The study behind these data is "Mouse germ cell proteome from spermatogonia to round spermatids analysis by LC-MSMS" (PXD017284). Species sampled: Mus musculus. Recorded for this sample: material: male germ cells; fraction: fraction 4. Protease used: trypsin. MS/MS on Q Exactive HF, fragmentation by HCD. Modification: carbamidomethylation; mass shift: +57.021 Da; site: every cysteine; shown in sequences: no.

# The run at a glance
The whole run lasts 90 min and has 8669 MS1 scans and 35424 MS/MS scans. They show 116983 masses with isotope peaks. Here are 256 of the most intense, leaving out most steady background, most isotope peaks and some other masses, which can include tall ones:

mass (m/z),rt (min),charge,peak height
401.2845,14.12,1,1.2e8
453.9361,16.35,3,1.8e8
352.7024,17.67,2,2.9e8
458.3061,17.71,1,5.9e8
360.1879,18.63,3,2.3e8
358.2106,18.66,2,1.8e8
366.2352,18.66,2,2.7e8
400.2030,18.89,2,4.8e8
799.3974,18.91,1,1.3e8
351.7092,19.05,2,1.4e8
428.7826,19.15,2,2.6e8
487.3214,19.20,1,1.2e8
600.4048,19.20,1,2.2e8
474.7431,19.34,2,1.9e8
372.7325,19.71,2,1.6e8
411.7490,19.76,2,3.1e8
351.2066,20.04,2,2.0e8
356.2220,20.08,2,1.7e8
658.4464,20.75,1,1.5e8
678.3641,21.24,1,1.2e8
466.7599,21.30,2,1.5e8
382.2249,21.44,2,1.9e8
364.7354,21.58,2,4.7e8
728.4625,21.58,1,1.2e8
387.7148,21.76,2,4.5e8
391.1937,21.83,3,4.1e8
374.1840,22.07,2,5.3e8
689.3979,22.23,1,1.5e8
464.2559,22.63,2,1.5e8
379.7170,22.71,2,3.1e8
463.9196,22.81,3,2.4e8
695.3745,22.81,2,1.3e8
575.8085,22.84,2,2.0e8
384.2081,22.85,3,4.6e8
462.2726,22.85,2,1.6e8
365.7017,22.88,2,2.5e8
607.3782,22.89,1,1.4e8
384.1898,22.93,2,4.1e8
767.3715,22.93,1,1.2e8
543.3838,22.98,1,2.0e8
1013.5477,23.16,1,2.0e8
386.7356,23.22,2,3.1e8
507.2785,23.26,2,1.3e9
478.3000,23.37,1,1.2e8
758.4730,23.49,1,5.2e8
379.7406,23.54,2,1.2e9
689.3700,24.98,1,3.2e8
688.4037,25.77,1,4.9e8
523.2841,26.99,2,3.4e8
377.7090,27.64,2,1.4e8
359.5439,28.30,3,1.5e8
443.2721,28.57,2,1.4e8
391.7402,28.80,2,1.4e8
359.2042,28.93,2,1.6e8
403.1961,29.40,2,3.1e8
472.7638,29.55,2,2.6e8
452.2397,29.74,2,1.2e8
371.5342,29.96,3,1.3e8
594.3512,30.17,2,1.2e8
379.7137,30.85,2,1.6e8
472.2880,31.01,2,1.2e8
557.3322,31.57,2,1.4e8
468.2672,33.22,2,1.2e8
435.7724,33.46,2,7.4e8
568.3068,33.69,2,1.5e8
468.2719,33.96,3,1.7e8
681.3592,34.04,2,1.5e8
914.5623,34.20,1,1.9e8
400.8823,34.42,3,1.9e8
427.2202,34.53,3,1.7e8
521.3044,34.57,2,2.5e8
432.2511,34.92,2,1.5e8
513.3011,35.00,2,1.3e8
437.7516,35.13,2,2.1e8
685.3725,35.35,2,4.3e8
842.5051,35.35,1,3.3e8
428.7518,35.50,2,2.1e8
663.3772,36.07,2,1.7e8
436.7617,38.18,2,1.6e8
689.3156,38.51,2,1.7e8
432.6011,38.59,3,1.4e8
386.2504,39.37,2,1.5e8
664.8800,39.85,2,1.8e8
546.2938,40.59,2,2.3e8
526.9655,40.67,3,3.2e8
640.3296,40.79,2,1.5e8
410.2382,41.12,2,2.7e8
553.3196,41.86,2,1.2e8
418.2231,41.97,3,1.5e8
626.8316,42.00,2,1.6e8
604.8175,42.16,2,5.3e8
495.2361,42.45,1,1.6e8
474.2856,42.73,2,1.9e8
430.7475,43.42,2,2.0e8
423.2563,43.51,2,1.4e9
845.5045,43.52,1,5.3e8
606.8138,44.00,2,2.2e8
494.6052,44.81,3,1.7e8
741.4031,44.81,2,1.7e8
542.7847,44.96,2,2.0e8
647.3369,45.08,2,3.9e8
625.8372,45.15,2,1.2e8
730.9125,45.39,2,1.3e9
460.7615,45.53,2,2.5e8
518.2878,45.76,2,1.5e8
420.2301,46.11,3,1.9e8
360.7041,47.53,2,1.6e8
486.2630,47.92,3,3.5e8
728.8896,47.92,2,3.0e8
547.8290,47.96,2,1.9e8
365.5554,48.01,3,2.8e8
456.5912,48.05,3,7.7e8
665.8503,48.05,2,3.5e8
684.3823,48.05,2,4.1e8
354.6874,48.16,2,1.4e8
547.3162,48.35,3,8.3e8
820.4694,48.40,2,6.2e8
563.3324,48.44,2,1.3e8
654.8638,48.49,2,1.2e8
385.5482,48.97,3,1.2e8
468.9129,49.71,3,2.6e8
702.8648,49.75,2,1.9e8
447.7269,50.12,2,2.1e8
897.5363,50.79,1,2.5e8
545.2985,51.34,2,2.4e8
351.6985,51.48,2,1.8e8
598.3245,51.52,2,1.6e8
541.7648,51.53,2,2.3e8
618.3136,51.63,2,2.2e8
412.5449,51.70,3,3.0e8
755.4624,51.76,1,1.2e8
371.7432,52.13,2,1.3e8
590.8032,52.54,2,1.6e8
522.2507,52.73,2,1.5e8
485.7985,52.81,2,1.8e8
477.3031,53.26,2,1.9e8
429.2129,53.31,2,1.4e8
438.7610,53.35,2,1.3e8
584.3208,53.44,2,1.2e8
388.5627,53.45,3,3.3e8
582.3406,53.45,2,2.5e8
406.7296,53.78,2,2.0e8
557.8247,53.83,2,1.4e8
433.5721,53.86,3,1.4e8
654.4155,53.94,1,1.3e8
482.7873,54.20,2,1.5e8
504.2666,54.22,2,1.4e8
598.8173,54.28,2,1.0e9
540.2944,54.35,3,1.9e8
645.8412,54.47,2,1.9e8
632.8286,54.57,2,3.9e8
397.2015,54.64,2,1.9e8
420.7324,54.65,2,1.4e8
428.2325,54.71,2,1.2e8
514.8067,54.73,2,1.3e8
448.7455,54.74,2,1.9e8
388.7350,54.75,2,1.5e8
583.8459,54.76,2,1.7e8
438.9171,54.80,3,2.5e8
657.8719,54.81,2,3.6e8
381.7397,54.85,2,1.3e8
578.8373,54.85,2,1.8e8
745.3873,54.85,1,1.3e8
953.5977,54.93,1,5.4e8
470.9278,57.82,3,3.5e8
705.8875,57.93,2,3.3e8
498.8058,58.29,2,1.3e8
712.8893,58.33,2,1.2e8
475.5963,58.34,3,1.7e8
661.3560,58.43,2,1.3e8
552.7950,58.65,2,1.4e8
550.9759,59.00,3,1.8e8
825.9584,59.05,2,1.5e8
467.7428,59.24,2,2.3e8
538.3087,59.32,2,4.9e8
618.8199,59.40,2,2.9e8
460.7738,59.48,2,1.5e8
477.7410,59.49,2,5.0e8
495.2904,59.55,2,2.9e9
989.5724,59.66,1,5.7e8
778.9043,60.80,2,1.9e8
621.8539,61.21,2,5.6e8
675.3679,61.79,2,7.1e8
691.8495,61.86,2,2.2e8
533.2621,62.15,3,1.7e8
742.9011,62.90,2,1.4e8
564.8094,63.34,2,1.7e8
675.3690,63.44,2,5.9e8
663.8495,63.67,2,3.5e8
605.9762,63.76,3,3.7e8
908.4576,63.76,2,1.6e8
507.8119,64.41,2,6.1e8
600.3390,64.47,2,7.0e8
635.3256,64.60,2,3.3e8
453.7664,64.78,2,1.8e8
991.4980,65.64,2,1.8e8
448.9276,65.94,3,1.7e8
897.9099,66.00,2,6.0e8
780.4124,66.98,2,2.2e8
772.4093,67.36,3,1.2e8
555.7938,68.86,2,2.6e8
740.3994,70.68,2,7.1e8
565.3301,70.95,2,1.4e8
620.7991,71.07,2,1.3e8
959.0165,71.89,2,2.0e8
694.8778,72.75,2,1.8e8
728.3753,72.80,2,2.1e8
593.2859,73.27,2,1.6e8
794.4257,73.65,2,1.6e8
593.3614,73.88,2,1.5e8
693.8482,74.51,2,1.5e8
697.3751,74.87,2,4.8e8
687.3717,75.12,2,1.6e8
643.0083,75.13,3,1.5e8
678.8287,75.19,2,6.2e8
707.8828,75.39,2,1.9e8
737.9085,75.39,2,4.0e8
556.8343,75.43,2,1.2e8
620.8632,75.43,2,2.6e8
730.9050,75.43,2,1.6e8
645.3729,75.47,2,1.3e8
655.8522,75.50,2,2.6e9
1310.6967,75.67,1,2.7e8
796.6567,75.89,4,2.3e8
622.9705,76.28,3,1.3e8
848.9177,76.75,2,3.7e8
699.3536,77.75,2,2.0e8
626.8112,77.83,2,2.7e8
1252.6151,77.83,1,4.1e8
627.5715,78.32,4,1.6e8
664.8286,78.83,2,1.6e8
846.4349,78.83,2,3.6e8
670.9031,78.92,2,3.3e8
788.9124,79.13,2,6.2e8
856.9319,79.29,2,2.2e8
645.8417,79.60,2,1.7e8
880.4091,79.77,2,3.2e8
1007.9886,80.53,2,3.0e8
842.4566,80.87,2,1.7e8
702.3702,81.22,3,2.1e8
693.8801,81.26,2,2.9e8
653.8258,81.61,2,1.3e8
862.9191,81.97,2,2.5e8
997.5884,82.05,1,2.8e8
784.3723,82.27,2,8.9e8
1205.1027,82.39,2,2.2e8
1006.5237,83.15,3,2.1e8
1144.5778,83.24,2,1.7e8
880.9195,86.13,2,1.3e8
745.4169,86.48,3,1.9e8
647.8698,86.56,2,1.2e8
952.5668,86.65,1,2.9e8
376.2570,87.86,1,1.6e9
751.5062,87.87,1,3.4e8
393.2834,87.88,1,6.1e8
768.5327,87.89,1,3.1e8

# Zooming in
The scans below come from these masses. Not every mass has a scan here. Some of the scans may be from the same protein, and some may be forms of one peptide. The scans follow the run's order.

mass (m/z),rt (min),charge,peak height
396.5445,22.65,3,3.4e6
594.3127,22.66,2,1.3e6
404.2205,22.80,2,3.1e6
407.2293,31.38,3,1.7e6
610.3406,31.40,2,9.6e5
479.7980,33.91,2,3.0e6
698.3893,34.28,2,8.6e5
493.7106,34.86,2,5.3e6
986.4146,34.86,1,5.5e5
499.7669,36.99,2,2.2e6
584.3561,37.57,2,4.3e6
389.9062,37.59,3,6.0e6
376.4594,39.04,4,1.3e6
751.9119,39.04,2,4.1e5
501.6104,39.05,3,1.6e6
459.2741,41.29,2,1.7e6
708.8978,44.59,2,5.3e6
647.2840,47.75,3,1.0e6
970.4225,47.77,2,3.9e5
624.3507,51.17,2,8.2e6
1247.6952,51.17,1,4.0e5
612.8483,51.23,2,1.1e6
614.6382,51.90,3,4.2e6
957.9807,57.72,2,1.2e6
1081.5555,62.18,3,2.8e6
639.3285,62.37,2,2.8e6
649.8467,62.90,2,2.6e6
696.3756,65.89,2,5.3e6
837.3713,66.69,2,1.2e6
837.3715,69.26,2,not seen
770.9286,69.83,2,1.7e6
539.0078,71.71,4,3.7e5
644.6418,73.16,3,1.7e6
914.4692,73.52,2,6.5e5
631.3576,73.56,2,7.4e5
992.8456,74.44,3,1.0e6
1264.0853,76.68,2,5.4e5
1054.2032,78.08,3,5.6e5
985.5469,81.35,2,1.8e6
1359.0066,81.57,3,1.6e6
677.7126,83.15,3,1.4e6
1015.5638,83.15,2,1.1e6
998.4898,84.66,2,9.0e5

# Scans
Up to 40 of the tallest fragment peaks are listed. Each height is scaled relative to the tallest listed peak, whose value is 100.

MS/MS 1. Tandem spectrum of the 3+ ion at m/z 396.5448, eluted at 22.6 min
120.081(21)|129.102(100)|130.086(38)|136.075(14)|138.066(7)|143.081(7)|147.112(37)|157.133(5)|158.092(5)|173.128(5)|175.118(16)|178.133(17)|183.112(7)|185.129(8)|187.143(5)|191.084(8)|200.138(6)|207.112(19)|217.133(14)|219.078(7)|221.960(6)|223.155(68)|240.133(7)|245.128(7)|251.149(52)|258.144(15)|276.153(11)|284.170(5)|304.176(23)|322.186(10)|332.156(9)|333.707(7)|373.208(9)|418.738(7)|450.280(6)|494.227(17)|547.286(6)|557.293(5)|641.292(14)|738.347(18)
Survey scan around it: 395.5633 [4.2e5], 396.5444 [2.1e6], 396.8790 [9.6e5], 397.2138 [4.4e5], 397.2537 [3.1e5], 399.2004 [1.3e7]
Rank 1: HIAKPFSMEK (near certain)
Peak labels: 147.11 (y1), 276.15 (y2), 494.23 (y4), 641.29 (y5), 738.35 (y6), 251.15 (b2), 322.19 (b3), 450.28 (b4), 129.10 (y1-H2O), 130.09 (y1-NH3), 258.14 (y2-H2O), 304.18 (b3-H2O), 217.13 (b4-NH3(2+)), 223.16 (a2), 157.13 (internal IA-CO), 185.13 (internal IA), 191.08 (internal SM-CO), 200.14 (internal AK), 219.08 (internal SM), 245.13 (internal PF), 332.16 (internal PFS), 120.08 (immonium F)

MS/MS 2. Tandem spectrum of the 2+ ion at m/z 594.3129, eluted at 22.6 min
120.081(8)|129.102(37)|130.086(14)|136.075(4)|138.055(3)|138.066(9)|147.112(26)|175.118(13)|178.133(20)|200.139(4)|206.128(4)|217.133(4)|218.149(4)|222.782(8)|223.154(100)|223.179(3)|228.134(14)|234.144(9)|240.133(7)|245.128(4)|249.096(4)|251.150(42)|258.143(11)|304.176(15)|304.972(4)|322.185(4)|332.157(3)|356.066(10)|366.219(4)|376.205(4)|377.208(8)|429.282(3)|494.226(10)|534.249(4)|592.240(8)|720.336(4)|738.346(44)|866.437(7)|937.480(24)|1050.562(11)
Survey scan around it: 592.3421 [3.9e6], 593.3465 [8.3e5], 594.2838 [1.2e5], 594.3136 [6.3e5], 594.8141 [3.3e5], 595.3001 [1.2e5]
The same neutral mass as scan 1, at another charge and at about the same time. Shared peaks include that scan's b2, b3, y1, y4 and y6.
Rank 1: HIAKPFSMEK (near certain)
Peak labels: 147.11 (y1), 494.23 (y4), 738.35 (y6), 866.44 (y7), 937.48 (y8), 1050.56 (y9), 251.15 (b2), 322.19 (b3), 129.10 (y1-H2O), 130.09 (y1-NH3), 258.14 (y2-H2O), 720.34 (y6-H2O), 304.18 (b3-H2O), 223.15 (a2), 200.14 (internal AK), 217.13 (internal PF-CO), 245.13 (internal PF), 332.16 (internal PFS), 592.24 (internal PFSME), 120.08 (immonium F)

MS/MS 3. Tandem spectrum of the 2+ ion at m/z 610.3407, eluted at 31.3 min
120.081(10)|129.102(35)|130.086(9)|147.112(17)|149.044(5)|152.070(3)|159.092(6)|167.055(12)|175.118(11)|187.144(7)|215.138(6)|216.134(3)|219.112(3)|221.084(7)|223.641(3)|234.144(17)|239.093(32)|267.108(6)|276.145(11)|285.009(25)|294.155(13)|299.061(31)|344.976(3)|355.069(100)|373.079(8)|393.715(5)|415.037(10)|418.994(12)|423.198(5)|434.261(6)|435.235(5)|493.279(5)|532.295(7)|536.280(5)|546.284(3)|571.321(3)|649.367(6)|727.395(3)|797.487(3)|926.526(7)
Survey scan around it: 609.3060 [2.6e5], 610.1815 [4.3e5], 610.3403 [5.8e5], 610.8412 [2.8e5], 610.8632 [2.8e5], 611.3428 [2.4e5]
Rank 1: GVHELLHTVSK (near certain)
Peak labels: 147.11 (y1), 234.14 (y2), 434.26 (y4), 571.32 (y5), 797.49 (y7), 926.53 (y8), 532.30 (y9(2+)), 294.16 (b3), 423.20 (b4), 536.28 (b5), 649.37 (b6), 393.72 (b7(2+)), 130.09 (y1-NH3), 216.13 (y2-H2O), 276.15 (b3-H2O), 435.24 (b8-H2O(2+)), 129.10 (a2), 493.28 (internal HELL)

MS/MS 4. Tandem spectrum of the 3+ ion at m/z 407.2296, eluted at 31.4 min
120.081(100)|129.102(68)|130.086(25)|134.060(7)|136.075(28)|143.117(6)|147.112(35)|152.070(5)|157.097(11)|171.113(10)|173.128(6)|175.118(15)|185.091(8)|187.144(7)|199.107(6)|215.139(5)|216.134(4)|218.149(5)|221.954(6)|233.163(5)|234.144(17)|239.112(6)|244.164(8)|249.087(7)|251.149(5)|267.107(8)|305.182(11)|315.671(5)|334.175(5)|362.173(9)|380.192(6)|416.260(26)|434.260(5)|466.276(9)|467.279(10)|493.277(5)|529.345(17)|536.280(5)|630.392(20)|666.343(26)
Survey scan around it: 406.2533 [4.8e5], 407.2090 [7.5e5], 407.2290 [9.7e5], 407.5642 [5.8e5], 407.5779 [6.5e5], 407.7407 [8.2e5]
The same neutral mass as scan 3, in a different charge state and at about the same time. Recurring here: scan 3's b5, y1, y2 and y4.
Rank 1: GVHELLHTVSK (near certain)
Peak labels: 147.11 (y1), 234.14 (y2), 434.26 (y4), 157.10 (b2), 536.28 (b5), 130.09 (y1-NH3), 216.13 (y2-H2O), 129.10 (a2), 380.19 (internal HEL), 493.28 (internal HELL)

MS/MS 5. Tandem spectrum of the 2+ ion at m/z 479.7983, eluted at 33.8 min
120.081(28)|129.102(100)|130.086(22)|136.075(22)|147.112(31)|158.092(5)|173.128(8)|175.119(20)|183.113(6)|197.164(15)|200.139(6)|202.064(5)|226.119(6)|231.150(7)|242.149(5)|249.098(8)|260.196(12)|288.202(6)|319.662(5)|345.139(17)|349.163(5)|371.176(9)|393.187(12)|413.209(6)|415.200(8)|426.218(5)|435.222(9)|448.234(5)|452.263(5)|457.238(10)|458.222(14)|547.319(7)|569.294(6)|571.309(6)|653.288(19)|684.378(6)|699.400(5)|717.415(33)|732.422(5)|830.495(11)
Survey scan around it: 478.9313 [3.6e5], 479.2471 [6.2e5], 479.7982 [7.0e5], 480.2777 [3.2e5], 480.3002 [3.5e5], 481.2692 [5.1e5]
Rank 1: KITDQLLK (very likely) / KLENLTLK (long shot)
Peak labels for the first candidate: 147.11 (y1), 260.20 (y2), 717.42 (y6), 830.50 (y7), 699.40 (b6), 129.10 (y1-H2O), 130.09 (y1-NH3), 569.29 (b5-NH3), 345.14 (internal TDQ), 458.22 (internal ITDQ)

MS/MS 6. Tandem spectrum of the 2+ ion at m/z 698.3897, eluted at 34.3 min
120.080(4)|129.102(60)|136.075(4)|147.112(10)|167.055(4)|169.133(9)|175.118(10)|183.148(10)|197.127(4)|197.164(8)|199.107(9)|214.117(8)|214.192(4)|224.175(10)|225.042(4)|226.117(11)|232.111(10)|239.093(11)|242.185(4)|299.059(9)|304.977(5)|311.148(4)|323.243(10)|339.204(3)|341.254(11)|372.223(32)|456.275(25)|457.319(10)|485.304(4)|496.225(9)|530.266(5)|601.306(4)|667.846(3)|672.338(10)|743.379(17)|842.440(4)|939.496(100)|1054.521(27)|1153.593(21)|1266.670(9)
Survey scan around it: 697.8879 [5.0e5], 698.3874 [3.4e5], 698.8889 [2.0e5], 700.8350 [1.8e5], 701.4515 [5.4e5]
Rank 1: KLVDPVAAAGGPGSR picked at isotope +1 (near certain)
Peak labels: 175.12 (y1), 530.27 (y6), 601.31 (y7), 672.34 (y8), 743.38 (y9), 842.44 (y10), 939.50 (y11), 1054.52 (y12), 1153.59 (y13), 1266.67 (y14), 242.19 (b2), 341.25 (b3), 456.28 (b4), 224.18 (b2-H2O), 323.24 (b3-H2O), 214.19 (a2), 169.13 (internal PV-CO), 197.13 (internal PV), 214.12 (internal AAA)

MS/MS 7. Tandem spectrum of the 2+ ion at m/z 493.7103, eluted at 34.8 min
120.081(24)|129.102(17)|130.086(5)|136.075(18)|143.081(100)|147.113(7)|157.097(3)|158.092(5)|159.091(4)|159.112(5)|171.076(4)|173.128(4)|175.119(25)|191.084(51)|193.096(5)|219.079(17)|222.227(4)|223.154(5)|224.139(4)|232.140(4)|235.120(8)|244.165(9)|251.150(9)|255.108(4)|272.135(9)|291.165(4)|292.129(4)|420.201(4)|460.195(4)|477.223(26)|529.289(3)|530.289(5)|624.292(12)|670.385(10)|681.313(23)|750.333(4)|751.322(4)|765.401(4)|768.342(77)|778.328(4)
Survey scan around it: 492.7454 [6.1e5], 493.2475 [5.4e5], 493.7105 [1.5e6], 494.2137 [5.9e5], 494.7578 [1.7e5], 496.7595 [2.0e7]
Rank 1: SMSGFGMNR (near certain)
Peak labels: 175.12 (y1), 420.20 (y3), 477.22 (y4), 624.29 (y5), 681.31 (y6), 768.34 (y7), 219.08 (b2), 158.09 (y1-NH3), 272.14 (y2-NH3), 460.20 (y4-NH3), 750.33 (y7-H2O), 751.32 (y7-NH3), 191.08 (a2), 292.13 (internal SGF), 120.08 (immonium F)

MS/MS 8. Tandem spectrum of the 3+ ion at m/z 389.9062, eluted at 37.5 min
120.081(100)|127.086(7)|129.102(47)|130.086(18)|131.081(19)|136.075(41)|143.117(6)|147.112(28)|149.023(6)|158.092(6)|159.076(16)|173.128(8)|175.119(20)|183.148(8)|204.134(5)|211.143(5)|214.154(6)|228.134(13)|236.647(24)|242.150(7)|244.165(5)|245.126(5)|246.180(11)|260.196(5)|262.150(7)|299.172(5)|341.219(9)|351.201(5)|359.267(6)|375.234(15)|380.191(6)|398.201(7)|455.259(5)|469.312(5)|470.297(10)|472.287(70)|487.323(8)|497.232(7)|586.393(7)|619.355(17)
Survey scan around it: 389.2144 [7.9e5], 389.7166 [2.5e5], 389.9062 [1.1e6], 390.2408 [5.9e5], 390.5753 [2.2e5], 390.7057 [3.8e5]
Rank 1: IKGPN[Deamidated]AVQLVK (very likely)
Peak labels: 147.11 (y1), 246.18 (y2), 359.27 (y3), 487.32 (y4), 244.17 (y4(2+)), 586.39 (y5), 129.10 (y1-H2O), 130.09 (y1-NH3), 469.31 (y4-H2O), 470.30 (y4-NH3), 455.26 (y9-NH3(2+))

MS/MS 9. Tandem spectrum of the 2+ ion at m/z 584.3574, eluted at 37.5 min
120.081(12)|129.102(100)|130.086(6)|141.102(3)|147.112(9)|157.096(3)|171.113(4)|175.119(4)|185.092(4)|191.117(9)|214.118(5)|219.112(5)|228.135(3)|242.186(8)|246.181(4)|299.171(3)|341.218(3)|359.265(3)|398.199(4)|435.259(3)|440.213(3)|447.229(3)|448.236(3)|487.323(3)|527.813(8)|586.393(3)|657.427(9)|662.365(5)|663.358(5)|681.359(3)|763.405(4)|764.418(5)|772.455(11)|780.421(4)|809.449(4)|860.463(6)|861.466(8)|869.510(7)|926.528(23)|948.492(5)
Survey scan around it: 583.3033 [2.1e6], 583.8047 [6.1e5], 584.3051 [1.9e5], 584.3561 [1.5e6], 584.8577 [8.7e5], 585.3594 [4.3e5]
The same neutral mass as scan 8, in a different charge state and at about the same time. Recurring here: that scan's y1, y2, y3, y4 and y5.
Rank 1: IKGPN[Deamidated]AVQLVK (near certain)
Peak labels: 147.11 (y1), 246.18 (y2), 359.27 (y3), 487.32 (y4), 586.39 (y5), 657.43 (y6), 772.46 (y7), 869.51 (y8), 435.26 (y8(2+)), 926.53 (y9), 527.81 (y10(2+)), 242.19 (b2), 809.45 (b8), 129.10 (y1-H2O), 130.09 (y1-NH3), 299.17 (internal AVQ), 341.22 (internal VQL), 398.20 (internal KGPN[Deamidated])

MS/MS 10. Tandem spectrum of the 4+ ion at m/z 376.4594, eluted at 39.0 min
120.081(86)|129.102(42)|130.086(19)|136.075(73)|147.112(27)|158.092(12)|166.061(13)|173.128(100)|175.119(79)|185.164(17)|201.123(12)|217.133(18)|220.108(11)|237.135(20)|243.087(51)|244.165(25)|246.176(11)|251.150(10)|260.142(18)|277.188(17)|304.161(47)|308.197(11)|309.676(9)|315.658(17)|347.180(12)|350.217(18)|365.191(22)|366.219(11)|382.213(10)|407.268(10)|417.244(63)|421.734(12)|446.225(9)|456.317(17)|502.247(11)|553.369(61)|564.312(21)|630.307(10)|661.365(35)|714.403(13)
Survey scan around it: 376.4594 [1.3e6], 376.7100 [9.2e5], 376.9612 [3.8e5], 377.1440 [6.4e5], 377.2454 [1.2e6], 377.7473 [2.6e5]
Rank 1: IVHINHQPFLER (near certain)
Peak labels: 175.12 (y1), 304.16 (y2), 417.24 (y3), 564.31 (y4), 661.37 (y5), 350.22 (b3), 714.40 (b6), 421.73 (b7(2+)), 158.09 (y1-NH3), 185.16 (a2), 365.19 (internal HIN), 502.25 (internal HINH), 120.08 (immonium F)

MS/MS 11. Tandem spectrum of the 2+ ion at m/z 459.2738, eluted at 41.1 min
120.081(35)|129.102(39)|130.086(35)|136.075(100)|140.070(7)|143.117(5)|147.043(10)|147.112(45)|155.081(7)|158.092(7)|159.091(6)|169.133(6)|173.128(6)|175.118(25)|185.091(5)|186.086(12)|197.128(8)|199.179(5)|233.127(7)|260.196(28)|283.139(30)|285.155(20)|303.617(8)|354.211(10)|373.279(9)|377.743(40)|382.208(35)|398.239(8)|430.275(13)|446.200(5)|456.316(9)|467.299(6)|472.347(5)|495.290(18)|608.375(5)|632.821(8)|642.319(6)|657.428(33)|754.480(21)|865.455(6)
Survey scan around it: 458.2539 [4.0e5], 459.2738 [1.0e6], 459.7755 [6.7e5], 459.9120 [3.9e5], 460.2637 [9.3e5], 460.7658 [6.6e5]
Rank 1: YPGQVILK (near certain)
Peak labels: 147.11 (y1), 260.20 (y2), 373.28 (y3), 472.35 (y4), 657.43 (y6), 754.48 (y7), 377.74 (y7(2+)), 446.20 (b4), 129.10 (y1-H2O), 130.09 (y1-NH3), 233.13 (a2), 155.08 (internal PG), 158.09 (internal GQ-CO), 186.09 (internal GQ), 283.14 (internal PGQ), 285.16 (internal GQV), 382.21 (internal PGQV), 398.24 (internal GQVI), 495.29 (internal PGQVI), 608.38 (internal PGQVIL), 136.08 (immonium Y)

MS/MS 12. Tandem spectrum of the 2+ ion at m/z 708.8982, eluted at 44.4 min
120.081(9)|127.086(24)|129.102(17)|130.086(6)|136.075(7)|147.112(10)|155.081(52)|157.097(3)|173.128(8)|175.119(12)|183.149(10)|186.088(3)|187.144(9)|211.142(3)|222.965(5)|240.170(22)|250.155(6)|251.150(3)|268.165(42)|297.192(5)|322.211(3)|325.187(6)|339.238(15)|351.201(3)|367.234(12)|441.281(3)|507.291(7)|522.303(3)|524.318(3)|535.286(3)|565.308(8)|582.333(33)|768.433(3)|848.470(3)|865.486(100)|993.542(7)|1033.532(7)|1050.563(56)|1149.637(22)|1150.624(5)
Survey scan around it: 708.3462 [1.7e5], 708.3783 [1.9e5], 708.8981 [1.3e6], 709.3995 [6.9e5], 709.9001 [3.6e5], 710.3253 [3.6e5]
Rank 1: GPLGSPGLNGLHGLK (toss-up)
Peak labels: 147.11 (y1), 1149.64 (y12), 155.08 (b2), 268.17 (b3), 325.19 (b4), 129.10 (y1-H2O), 130.09 (y1-NH3), 250.16 (b3-H2O), 127.09 (a2), 240.17 (a3), 297.19 (a4)

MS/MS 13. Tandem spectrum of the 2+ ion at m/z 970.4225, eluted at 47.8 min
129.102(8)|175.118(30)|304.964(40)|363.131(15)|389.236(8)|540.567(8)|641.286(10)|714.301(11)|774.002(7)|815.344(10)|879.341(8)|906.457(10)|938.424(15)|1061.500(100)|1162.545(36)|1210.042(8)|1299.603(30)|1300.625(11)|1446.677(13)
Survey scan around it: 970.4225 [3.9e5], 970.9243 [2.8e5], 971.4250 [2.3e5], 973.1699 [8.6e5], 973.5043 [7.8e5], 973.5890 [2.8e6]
Rank 1: SM[Oxidation]QMFHTPVTSAMQGDR (very likely)
Peak labels: 175.12 (y1), 1061.50 (y10), 1162.55 (y11), 1299.60 (y12), 1446.68 (y13), 363.13 (b3), 879.34 (b7), 714.30 (b6-CH4SO), 815.34 (b7-CH4SO), 938.42 (p-CH4SO(2+))

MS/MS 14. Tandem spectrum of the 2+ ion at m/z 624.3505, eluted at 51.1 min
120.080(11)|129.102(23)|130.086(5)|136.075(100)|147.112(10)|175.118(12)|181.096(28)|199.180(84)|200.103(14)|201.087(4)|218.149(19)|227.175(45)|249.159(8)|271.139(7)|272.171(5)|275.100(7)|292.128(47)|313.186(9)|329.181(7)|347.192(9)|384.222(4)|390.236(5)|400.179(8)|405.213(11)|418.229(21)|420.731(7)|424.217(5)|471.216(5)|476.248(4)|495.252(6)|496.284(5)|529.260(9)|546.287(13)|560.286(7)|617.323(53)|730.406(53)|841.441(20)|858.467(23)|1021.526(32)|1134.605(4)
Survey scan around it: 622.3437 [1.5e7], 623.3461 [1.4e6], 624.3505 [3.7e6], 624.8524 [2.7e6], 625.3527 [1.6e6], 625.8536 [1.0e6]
Rank 1: LLYQIAQAEAK (near certain)
Peak labels: 147.11 (y1), 218.15 (y2), 347.19 (y3), 418.23 (y4), 546.29 (y5), 617.32 (y6), 730.41 (y7), 858.47 (y8), 1021.53 (y9), 1134.61 (y10), 227.18 (b2), 390.24 (b3), 129.10 (y1-H2O), 130.09 (y1-NH3), 329.18 (y3-H2O), 529.26 (y5-NH3), 841.44 (y8-NH3), 420.73 (y8-H2O(2+)), 199.18 (a2), 200.10 (internal AQ), 201.09 (internal AE), 271.14 (internal AQA), 292.13 (internal YQ), 313.19 (internal QIA), 384.22 (internal IAQA), 400.18 (internal AQAE), 405.21 (internal LYQ), 476.25 (internal YQIA), 136.08 (immonium Y)

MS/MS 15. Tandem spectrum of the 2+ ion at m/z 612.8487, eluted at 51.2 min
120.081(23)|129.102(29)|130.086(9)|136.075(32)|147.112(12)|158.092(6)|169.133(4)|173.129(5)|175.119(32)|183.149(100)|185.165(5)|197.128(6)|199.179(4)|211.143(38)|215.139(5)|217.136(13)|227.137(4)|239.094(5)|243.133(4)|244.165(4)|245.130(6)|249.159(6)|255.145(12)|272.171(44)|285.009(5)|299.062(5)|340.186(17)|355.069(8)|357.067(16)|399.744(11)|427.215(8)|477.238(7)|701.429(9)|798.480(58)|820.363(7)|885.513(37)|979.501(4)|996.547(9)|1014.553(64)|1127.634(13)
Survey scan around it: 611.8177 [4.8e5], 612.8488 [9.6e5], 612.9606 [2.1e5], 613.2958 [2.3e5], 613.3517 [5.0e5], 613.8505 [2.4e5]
Rank 1: PIESPGGSVLLR (near certain)
Peak labels: 175.12 (y1), 701.43 (y7), 798.48 (y8), 399.74 (y8(2+)), 885.51 (y9), 1014.55 (y10), 1127.63 (y11), 211.14 (b2), 340.19 (b3), 427.22 (b4), 158.09 (y1-NH3), 996.55 (y10-H2O), 183.15 (a2), 215.14 (internal IE-CO), 243.13 (internal IE)

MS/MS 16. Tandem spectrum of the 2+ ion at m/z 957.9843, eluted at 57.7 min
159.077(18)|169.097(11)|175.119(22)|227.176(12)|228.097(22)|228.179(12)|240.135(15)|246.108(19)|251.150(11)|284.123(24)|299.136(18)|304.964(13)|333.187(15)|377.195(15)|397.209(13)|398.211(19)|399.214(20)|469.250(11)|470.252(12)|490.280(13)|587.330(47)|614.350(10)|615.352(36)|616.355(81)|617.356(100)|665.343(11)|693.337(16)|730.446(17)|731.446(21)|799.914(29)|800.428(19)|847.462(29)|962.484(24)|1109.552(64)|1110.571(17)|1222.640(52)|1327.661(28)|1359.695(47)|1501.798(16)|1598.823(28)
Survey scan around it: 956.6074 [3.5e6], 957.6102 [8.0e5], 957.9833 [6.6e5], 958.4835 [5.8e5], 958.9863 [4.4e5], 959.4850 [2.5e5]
Rank 1: SASAPAAHLFDSSQLVSAR (near certain)
Peak labels: 175.12 (y1), 333.19 (y3), 847.46 (y8), 962.48 (y9), 1109.55 (y10), 1222.64 (y11), 1359.70 (y12), 1598.82 (y15), 799.91 (y15(2+)), 159.08 (b2), 246.11 (b3), 693.34 (b8), 228.10 (b3-H2O), 299.14 (b4-H2O), 169.10 (internal AP), 240.14 (internal APA), 251.15 (internal HL), 377.20 (internal PAAH)

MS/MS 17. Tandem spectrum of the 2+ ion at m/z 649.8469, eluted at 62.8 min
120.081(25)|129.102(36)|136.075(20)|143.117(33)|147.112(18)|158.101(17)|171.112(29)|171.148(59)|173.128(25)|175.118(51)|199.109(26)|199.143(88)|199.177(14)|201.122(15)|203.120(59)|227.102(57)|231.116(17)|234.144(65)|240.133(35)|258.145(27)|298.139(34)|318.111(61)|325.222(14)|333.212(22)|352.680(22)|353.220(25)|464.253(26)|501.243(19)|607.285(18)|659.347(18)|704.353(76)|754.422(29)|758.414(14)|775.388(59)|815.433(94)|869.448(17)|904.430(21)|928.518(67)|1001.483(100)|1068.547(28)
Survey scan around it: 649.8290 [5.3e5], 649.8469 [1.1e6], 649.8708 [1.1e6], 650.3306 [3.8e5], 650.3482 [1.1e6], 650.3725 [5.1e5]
Rank 1: VVVPEAPPGMFR (near certain)
Peak labels: 175.12 (y1), 704.35 (y6), 352.68 (y6(2+)), 775.39 (y7), 904.43 (y8), 1001.48 (y9), 501.24 (y9(2+)), 199.14 (b2), 171.15 (a2), 298.14 (internal PEA), 120.08 (immonium F)
Another precursor seems to contribute: GLSIIGVQQIDR, 2+, precursor 649.87. Ions: 171.11 (b2), 258.15 (b3), 659.35 (y5), 758.41 (y6), 815.43 (y7), 928.52 (y8)

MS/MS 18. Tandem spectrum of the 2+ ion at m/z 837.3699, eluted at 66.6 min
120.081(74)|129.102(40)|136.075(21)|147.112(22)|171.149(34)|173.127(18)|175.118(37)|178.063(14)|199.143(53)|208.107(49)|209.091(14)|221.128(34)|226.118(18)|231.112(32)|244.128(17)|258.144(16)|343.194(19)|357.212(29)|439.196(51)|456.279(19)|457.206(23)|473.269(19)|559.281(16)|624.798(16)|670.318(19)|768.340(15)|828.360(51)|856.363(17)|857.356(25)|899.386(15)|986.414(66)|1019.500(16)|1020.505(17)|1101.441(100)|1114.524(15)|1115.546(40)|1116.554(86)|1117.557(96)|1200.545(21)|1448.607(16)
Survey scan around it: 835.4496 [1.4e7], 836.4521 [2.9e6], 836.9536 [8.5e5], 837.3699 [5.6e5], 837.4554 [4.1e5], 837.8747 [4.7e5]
Rank 1: QPFTVN[Deamidated]SMSGFGMNR (very likely)
Peak labels: 175.12 (y1), 768.34 (y7), 899.39 (y8), 986.41 (y9), 1101.44 (y10), 226.12 (b2), 208.11 (b2-H2O), 209.09 (b2-NH3), 457.21 (b4-NH3), 670.32 (b6-H2O), 828.36 (p-H2O(2+)), 120.08 (immonium F)

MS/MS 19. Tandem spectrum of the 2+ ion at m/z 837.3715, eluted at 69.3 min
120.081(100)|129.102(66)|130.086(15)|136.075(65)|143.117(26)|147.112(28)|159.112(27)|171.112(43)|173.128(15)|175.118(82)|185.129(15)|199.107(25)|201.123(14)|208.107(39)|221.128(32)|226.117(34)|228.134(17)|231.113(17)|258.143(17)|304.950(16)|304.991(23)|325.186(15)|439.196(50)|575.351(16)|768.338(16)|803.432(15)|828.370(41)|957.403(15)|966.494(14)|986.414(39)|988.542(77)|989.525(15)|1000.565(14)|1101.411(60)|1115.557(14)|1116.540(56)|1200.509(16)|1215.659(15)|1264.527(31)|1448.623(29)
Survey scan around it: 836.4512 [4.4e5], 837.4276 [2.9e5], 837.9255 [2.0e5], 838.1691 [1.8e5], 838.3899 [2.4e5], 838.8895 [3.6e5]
Same precursor as scan 18, but 3 min later. The peaks in common include that scan's b2, y1, y7 and y9.
Rank 1: QPFTVN[Deamidated]SMSGFGMNR (likely)
Peak labels: 175.12 (y1), 768.34 (y7), 986.41 (y9), 1200.51 (y11), 1448.62 (y13), 226.12 (b2), 208.11 (b2-H2O), 828.37 (p-H2O(2+)), 120.08 (immonium F)

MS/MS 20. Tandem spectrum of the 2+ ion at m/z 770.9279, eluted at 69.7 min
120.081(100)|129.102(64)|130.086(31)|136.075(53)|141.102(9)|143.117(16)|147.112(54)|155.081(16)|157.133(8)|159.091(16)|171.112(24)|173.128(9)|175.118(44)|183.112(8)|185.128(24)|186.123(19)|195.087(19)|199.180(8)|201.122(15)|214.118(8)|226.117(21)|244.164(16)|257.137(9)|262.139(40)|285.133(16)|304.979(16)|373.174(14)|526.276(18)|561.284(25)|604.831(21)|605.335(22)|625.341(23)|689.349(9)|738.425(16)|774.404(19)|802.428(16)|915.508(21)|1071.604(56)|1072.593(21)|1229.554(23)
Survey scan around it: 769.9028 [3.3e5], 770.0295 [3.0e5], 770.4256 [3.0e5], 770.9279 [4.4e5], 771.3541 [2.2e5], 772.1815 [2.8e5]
Rank 1: LAFHGVLLQGLEDK picked at isotope +1 (near certain)
Peak labels: 147.11 (y1), 262.14 (y2), 561.28 (y5), 689.35 (y6), 802.43 (y7), 915.51 (y8), 1071.60 (y10), 604.83 (y11(2+)), 185.13 (b2), 526.28 (b5), 625.34 (b6), 738.43 (b7), 129.10 (y1-H2O), 130.09 (y1-NH3), 373.17 (y3-H2O), 157.13 (a2), 143.12 (internal GL-CO), 171.11 (internal GL), 195.09 (internal HG), 257.14 (internal FH-CO), 285.13 (internal FH), 120.08 (immonium F), 605.34 (y11(2+) iso1)

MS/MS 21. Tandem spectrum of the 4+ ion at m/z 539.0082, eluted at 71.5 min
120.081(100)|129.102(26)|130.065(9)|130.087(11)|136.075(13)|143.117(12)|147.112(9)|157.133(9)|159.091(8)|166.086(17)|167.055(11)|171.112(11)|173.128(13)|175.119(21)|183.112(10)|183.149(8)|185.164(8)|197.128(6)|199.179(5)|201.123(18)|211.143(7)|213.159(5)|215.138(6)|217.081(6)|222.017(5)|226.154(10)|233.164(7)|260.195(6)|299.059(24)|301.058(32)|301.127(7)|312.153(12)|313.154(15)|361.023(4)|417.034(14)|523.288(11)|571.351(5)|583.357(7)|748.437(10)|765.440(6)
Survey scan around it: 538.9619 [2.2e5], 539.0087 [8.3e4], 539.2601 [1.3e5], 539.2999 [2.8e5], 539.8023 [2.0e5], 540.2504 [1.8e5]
Rank 1: not identified

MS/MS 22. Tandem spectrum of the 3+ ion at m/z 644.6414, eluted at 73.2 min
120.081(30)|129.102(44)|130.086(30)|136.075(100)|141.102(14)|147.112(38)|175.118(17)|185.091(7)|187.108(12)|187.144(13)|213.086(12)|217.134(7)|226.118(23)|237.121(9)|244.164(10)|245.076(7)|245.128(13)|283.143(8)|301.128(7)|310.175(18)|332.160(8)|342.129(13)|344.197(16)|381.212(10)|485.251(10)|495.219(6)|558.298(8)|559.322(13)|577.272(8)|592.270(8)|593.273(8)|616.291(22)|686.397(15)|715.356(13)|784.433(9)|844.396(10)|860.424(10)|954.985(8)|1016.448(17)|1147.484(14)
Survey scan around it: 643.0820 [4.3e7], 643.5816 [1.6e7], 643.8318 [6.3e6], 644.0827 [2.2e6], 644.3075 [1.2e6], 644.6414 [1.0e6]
Rank 1: KSPFVPQMGDEVMYFR picked at isotope +1 (near certain)
Peak labels: 175.12 (y1), 485.25 (y3), 616.29 (y4), 715.36 (y5), 844.40 (y6), 1016.45 (y8), 1147.48 (y9), 559.32 (b5), 784.43 (b7), 332.16 (internal SPF), 344.20 (internal PFV), 120.08 (immonium F), 136.08 (immonium Y)

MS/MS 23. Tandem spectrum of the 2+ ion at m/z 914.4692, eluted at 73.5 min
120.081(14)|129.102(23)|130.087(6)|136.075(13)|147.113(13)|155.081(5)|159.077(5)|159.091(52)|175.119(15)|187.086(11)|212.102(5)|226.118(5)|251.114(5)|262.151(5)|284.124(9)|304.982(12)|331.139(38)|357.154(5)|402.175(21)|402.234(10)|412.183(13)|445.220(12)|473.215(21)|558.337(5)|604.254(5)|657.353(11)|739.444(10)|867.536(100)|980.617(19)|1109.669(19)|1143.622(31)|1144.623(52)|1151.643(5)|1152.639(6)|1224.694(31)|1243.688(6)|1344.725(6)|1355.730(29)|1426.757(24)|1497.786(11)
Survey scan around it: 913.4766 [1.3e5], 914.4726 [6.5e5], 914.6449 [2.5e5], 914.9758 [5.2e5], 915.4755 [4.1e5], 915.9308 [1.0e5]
Rank 1: SGWAAMDEIPVLRPSAK (near certain)
Peak labels: 147.11 (y1), 402.23 (y4), 558.34 (y5), 867.54 (y8), 980.62 (y9), 1109.67 (y10), 1224.69 (y11), 1355.73 (y12), 1426.76 (y13), 1497.79 (y14), 331.14 (b3), 402.18 (b4), 473.22 (b5), 604.25 (b6), 129.10 (y1-H2O), 130.09 (y1-NH3), 445.22 (a5), 159.08 (internal SA), 159.09 (immonium W)

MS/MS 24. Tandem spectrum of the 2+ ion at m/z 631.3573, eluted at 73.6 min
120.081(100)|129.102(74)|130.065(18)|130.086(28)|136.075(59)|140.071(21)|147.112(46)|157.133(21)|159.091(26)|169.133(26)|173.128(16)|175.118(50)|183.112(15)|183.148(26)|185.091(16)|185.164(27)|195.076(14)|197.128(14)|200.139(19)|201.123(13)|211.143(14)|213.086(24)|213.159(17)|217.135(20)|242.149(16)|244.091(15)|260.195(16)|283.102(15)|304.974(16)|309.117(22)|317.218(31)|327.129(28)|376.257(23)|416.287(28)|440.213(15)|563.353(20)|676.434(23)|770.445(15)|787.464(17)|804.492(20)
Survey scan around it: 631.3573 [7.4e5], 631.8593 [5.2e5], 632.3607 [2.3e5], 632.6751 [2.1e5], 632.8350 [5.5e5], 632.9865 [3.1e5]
Rank 1: ETNIQLFVGLK (near certain)
Peak labels: 147.11 (y1), 260.20 (y2), 317.22 (y3), 416.29 (y4), 563.35 (y5), 676.43 (y6), 804.49 (y7), 129.10 (y1-H2O), 130.09 (y1-NH3), 787.46 (y7-NH3), 213.09 (b2-H2O), 327.13 (b3-H2O), 440.21 (b4-H2O), 120.08 (immonium F)

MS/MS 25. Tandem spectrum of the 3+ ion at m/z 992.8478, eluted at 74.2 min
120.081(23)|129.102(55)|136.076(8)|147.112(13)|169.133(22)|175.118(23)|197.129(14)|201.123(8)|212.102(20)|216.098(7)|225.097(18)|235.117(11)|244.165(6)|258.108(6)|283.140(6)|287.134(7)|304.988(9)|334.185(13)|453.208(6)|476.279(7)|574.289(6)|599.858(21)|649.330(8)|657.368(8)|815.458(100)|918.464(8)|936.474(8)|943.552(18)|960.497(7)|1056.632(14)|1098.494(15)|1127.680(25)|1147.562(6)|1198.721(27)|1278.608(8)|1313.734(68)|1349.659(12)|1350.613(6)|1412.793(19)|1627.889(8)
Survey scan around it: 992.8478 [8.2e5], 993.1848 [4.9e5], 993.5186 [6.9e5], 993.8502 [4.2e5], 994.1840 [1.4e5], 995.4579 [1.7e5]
Rank 1: VPHSLDLSSPNMANTVN[Deamidated]AALKPLETLSR (near certain)
Peak labels: 175.12 (y1), 476.28 (y4), 815.46 (y7), 943.55 (y8), 1056.63 (y9), 1127.68 (y10), 1198.72 (y11), 599.86 (y11(2+)), 1313.73 (y12), 657.37 (y12(2+)), 1412.79 (y13), 1627.89 (y15), 197.13 (b2), 334.19 (b3), 649.33 (b6), 936.47 (b9), 1147.56 (b11), 574.29 (b11(2+)), 1278.61 (b12), 1349.66 (b13), 918.46 (b9-H2O), 169.13 (a2), 201.12 (internal SL), 212.10 (internal PN), 216.10 (internal NT), 225.10 (internal HS), 235.12 (internal PH), 258.11 (internal N[Deamidated]AA), 287.13 (internal ANT), 453.21 (internal HSLD)

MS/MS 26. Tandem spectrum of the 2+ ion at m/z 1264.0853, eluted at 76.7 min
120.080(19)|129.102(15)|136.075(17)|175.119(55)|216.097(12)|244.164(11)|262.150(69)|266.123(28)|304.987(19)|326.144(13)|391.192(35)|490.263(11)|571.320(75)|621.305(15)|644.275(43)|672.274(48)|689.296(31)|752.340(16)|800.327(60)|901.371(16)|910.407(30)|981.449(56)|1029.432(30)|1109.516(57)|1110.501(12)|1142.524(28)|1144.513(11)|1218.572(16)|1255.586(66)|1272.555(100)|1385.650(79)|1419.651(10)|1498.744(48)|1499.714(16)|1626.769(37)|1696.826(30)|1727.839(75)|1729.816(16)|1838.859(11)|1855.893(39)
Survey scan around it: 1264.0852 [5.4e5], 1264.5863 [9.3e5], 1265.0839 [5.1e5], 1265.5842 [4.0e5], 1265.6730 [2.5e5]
Rank 1: GFNTDHQTQLLYQASAMMVESR (near certain)
Peak labels: 175.12 (y1), 262.15 (y2), 391.19 (y3), 490.26 (y4), 621.31 (y5), 752.34 (y6), 910.41 (y8), 981.45 (y9), 1109.52 (y10), 1272.56 (y11), 1385.65 (y12), 1498.74 (y13), 1626.77 (y14), 1727.84 (y15), 1855.89 (y16), 672.27 (b6), 800.33 (b7), 901.37 (b8), 1029.43 (b9), 1142.52 (b10), 1255.59 (b11), 1838.86 (y16-NH3), 644.28 (a6), 216.10 (internal NT), 266.12 (internal HQ), 120.08 (immonium F), 136.08 (immonium Y)

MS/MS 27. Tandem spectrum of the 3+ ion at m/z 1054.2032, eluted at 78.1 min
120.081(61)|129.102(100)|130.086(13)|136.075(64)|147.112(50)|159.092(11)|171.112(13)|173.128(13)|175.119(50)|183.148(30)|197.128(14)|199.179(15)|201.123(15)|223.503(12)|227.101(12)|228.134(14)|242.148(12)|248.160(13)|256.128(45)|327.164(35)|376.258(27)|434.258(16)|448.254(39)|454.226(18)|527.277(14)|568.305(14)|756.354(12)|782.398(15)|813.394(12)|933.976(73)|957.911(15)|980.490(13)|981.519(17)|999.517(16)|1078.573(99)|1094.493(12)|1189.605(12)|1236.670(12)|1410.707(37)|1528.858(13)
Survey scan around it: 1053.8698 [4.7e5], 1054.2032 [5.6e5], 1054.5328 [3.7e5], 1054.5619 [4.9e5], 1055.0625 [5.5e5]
Rank 1: SNTPTSSVPSAAVTPLNESLQPLGDYVSVTK picked at isotope +1 (toss-up)
Peak labels: 147.11 (y1), 248.16 (y2), 434.26 (y4), 981.52 (y9), 1078.57 (y10), 129.10 (y1-H2O), 130.09 (y1-NH3), 1189.61 (y11-NH3), 756.35 (b8-H2O), 242.15 (internal AAV), 256.13 (internal PSA), 327.16 (internal PSAA), 454.23 (internal PLNE), 527.28 (internal PSAAVT), 136.08 (immonium Y)

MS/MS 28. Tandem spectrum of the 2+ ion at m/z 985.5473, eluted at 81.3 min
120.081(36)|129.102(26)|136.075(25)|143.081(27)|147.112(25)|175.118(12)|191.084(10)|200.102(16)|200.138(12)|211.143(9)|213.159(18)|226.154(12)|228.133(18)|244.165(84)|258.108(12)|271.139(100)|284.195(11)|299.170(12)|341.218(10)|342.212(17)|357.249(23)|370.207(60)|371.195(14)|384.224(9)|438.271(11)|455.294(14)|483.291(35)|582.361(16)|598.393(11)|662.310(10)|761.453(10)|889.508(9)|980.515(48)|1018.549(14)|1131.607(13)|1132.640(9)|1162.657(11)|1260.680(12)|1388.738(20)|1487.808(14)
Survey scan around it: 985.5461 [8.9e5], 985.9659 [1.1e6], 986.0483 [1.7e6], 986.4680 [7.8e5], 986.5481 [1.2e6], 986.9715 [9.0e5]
Rank 1: AAQVLVQELEQYQLLPK (near certain)
Peak labels: 147.11 (y1), 244.17 (y2), 357.25 (y3), 598.39 (y5), 761.45 (y6), 889.51 (y7), 1018.55 (y8), 1260.68 (y10), 1388.74 (y11), 1487.81 (y12), 143.08 (b2), 271.14 (b3), 370.21 (b4), 483.29 (b5), 582.36 (b6), 129.10 (y1-H2O), 226.15 (y2-H2O), 342.21 (a4), 455.29 (a5), 200.10 (internal AQ), 200.14 (internal QV-CO), 211.14 (internal LP), 213.16 (internal VL), 228.13 (internal QV), 258.11 (internal QE), 299.17 (internal AQV), 341.22 (internal QVL), 136.08 (immonium Y)

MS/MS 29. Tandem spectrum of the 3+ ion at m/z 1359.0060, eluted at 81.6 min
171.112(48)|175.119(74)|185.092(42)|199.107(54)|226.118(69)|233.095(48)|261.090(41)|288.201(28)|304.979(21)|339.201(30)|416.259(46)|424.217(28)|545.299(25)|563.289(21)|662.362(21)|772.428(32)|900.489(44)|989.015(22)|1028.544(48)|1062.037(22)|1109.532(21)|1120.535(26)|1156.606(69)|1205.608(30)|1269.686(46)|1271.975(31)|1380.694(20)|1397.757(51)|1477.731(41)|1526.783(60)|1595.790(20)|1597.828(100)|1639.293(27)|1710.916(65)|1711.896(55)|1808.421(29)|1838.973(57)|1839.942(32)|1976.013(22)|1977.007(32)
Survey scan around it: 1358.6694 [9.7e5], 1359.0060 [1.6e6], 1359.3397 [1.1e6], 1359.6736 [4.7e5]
Rank 1: EMPTPQLSHVSESVNN[Deamidated]SIFHQIAEQLQQQNLEQLR picked at isotope +1 (long shot) / EMPTPQLSHVSESVN[Deamidated]NSIFHQIAEQLQQQNLEQLR picked at isotope +1 (long shot) / EMPTPQLSHVSESVNNSIFHQ[Deamidated]IAEQLQQQNLEQLR picked at isotope +1 (long shot)
Peak labels for the first candidate: 175.12 (y1), 288.20 (y2), 416.26 (y3), 545.30 (y4), 772.43 (y6), 900.49 (y7), 1028.54 (y8), 1156.61 (y9), 1269.69 (y10), 1397.76 (y11), 1526.78 (y12), 1597.83 (y13), 1710.92 (y14), 1838.97 (y15), 1976.01 (y16), 1062.04 (y17(2+)), 1477.73 (y25(2+)), 1595.79 (y27(2+)), 1639.29 (y28(2+)), 1808.42 (y31(2+)), 1271.98 (y33(3+)), 261.09 (b2), 1120.54 (b10), 1109.53 (b20-H2O(2+)), 233.10 (a2), 171.11 (internal PT-CO), 199.11 (internal PT), 226.12 (internal PQ), 339.20 (internal PQL), 424.22 (internal PTPQ), 563.29 (internal PQLSH), 662.36 (internal PQLSHV), 1977.01 (y16 iso1)

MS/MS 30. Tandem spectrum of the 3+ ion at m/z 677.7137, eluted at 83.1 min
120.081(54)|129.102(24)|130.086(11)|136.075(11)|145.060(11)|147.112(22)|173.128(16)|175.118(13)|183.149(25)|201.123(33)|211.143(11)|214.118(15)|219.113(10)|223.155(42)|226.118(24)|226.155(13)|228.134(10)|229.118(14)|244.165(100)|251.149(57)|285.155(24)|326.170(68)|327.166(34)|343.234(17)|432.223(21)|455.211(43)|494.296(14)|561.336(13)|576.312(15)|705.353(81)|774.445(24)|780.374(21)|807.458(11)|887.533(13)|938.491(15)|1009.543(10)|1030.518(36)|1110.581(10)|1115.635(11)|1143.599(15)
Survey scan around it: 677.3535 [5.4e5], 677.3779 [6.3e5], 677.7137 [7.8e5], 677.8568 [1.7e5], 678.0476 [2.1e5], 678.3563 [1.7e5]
Rank 1: HIPLDEPIDLLNVAFVPK picked at isotope +1 (near certain)
Peak labels: 147.11 (y1), 244.17 (y2), 343.23 (y3), 561.34 (y5), 774.45 (y7), 887.53 (y8), 1115.64 (y10), 251.15 (b2), 576.31 (b5), 705.35 (b6), 1030.52 (b9), 1143.60 (b10), 129.10 (y1-H2O), 130.09 (y1-NH3), 226.16 (y2-H2O), 223.16 (a2), 183.15 (internal IP-CO), 201.12 (internal LD-CO), 211.14 (internal IP), 214.12 (internal NV), 219.11 (internal AF), 228.13 (internal LN), 229.12 (internal LD), 285.16 (internal NVA), 326.17 (internal PLD), 432.22 (internal NVAF), 455.21 (internal PLDE), 120.08 (immonium F)

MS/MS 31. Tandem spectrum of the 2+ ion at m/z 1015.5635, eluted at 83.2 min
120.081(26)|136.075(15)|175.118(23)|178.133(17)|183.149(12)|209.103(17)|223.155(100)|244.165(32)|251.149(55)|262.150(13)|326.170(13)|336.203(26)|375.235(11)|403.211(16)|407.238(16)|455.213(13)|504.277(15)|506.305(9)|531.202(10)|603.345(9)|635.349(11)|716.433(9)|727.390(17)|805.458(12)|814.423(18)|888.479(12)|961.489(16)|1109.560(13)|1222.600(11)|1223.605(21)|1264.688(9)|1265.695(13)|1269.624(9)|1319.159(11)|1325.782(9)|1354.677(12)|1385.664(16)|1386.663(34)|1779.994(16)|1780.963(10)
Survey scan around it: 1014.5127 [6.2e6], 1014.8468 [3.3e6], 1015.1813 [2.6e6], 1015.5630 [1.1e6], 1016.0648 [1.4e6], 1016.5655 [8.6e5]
Rank 1: HIPLDEPIDLLNVAFVPK (toss-up)
Peak labels: 244.17 (y2), 1325.78 (y12), 1779.99 (y16), 251.15 (b2), 223.16 (a2), 326.17 (internal PLD), 455.21 (internal PLDE), 120.08 (immonium F)
Another precursor seems to contribute: ATENDIYNFFSPLNPMR, 2+, precursor 1014.97. Ions: 175.12 (y1), 403.21 (y3), 531.20 (b5), 727.39 (y6), 814.42 (y7), 961.49 (y8), 1222.60 (y10), 1385.66 (y11)

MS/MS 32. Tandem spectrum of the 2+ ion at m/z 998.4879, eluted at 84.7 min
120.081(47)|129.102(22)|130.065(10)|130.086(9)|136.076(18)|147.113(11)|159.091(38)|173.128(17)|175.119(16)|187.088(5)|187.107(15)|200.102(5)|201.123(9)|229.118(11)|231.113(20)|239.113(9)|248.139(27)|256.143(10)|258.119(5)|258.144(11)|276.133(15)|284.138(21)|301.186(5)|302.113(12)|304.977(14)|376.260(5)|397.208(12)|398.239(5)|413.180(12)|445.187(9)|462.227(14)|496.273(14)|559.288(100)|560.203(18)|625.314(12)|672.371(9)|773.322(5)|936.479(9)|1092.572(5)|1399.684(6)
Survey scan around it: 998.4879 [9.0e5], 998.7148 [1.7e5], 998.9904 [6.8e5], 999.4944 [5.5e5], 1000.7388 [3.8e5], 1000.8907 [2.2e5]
Rank 1: QFWDVDLGVTYIPWEK (very likely)
Peak labels: 147.11 (y1), 559.29 (y4), 672.37 (y5), 936.48 (y7), 1092.57 (y9), 276.13 (b2), 129.10 (y1-H2O), 130.09 (y1-NH3), 258.14 (y2-H2O), 258.12 (b2-H2O), 445.19 (b3-NH3), 773.32 (b6-H2O), 248.14 (a2), 173.13 (internal VT-CO), 201.12 (internal VT), 229.12 (internal DL), 256.14 (internal PW-CO), 284.14 (internal PW), 302.11 (internal WD), 413.18 (internal PWE), 120.08 (immonium F), 136.08 (immonium Y), 159.09 (immonium W)

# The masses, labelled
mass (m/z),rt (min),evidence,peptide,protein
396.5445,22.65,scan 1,HIAKPFSMEK,Jarid2
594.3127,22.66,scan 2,HIAKPFSMEK,Jarid2
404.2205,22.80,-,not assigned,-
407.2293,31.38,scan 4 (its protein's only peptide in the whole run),GVHELLHTVSK,Rad51b (rests on one peptide)
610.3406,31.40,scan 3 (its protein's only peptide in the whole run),GVHELLHTVSK,Rad51b (rests on one peptide)
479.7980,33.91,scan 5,KITDQLLK,Brwd1
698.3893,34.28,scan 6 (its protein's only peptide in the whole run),KLVDPVAAAGGPGSR picked at isotope +1,Cd2bp2 (rests on one peptide)
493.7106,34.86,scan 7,SMSGFGMNR,Cnot2
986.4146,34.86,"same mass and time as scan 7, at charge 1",SMSGFGMNR,Cnot2
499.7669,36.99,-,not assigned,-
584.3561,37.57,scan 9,IKGPN[Deamidated]AVQLVK,Huwe1
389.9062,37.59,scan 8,IKGPN[Deamidated]AVQLVK,Huwe1
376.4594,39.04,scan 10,IVHINHQPFLER,Ddx5
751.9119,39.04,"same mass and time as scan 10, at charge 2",IVHINHQPFLER,Ddx5
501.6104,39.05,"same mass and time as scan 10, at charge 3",IVHINHQPFLER,Ddx5
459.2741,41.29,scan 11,YPGQVILK,Jmy
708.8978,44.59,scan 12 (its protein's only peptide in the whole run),GPLGSPGLNGLHGLK (only a guess),"Col4a4, if the peptide is right (rests on one peptide)"
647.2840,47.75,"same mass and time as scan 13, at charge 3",SM[Oxidation]QMFHTPVTSAMQGDR,Eefsec
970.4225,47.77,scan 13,SM[Oxidation]QMFHTPVTSAMQGDR,Eefsec
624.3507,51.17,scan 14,LLYQIAQAEAK,Jarid2
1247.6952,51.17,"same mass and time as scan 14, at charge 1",LLYQIAQAEAK,Jarid2
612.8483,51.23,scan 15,PIESPGGSVLLR,Huwe1
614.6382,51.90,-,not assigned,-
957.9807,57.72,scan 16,SASAPAAHLFDSSQLVSAR,Jmy
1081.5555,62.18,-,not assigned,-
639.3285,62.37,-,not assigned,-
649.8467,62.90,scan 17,VVVPEAPPGMFR,Brwd1
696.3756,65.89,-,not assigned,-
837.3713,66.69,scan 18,QPFTVN[Deamidated]SMSGFGMNR,Cnot2
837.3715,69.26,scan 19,QPFTVN[Deamidated]SMSGFGMNR (uncertain),"Cnot2, if the peptide is right"
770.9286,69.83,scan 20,LAFHGVLLQGLEDK picked at isotope +1,Eefsec
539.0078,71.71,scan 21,not assigned,-
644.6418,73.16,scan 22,KSPFVPQMGDEVMYFR picked at isotope +1,Brwd1
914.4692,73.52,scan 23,SGWAAMDEIPVLRPSAK,Jarid2
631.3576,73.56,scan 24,ETNIQLFVGLK,Eefsec
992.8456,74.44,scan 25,VPHSLDLSSPNMANTVN[Deamidated]AALKPLETLSR,Huwe1
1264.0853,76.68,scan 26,GFNTDHQTQLLYQASAMMVESR,Rad51
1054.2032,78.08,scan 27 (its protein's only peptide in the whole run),SNTPTSSVPSAAVTPLNESLQPLGDYVSVTK picked at isotope +1 (uncertain),"Mapk8ip3, if the peptide is right (rests on one peptide)"
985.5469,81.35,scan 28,AAQVLVQELEQYQLLPK,Brwd1
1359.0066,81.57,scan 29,EMPTPQLSHVSESVNN[Deamidated]SIFHQIAEQLQQQNLEQLR picked at isotope +1 (uncertain),Scaf8
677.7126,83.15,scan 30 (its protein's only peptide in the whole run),HIPLDEPIDLLNVAFVPK picked at isotope +1,Asnsd1 (rests on one peptide)
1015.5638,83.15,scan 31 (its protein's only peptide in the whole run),HIPLDEPIDLLNVAFVPK (uncertain),"Asnsd1, if the peptide is right (rests on one peptide)"
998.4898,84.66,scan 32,QFWDVDLGVTYIPWEK,Scaf8

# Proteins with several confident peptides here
- Scans 1, 2, 14 and 23: 3 peptides of Protein Jumonji (Jarid2, Q62315). These scans cover residues 547-563 and 1049-1069 of its 1234 residues.
- Scans 5, 17, 22 and 28: 4 peptides of Bromodomain and WD repeat-containing protein 1 (Brwd1, Q921C3). These scans cover residues 34-50, 742-753, 955-970 and 1253-1260 of its 2304 residues.
- Scans 7 and 18: 2 peptides of CCR4-NOT transcription complex subunit 2 (Cnot2, Q8C5L3). These scans cover residues 184-198 of its 540 residues. Scan 19 may belong here too.
- Scans 8, 9, 15 and 25: 3 peptides of E3 ubiquitin-protein ligase HUWE1 (Huwe1, Q7TMY8). These scans cover residues 861-872, 1916-1926 and 2228-2255 of its 4377 residues.
- Scans 11 and 16: 2 peptides of Junction-mediating and -regulatory protein (Jmy, Q9QXM1). These scans cover residues 681-688 and 849-867 of its 983 residues.
- Scans 13, 20 and 24: 3 peptides of Selenocysteine-specific elongation factor (Eefsec, Q9JHW4). These scans cover residues 255-271, 431-444 and 484-494 of its 583 residues.
- Scans 29 and 32: 2 peptides of SR-related and CTD-associated factor 8 (Scaf8, Q6DID3). These scans cover residues 282-316 and 560-575 of its 1268 residues.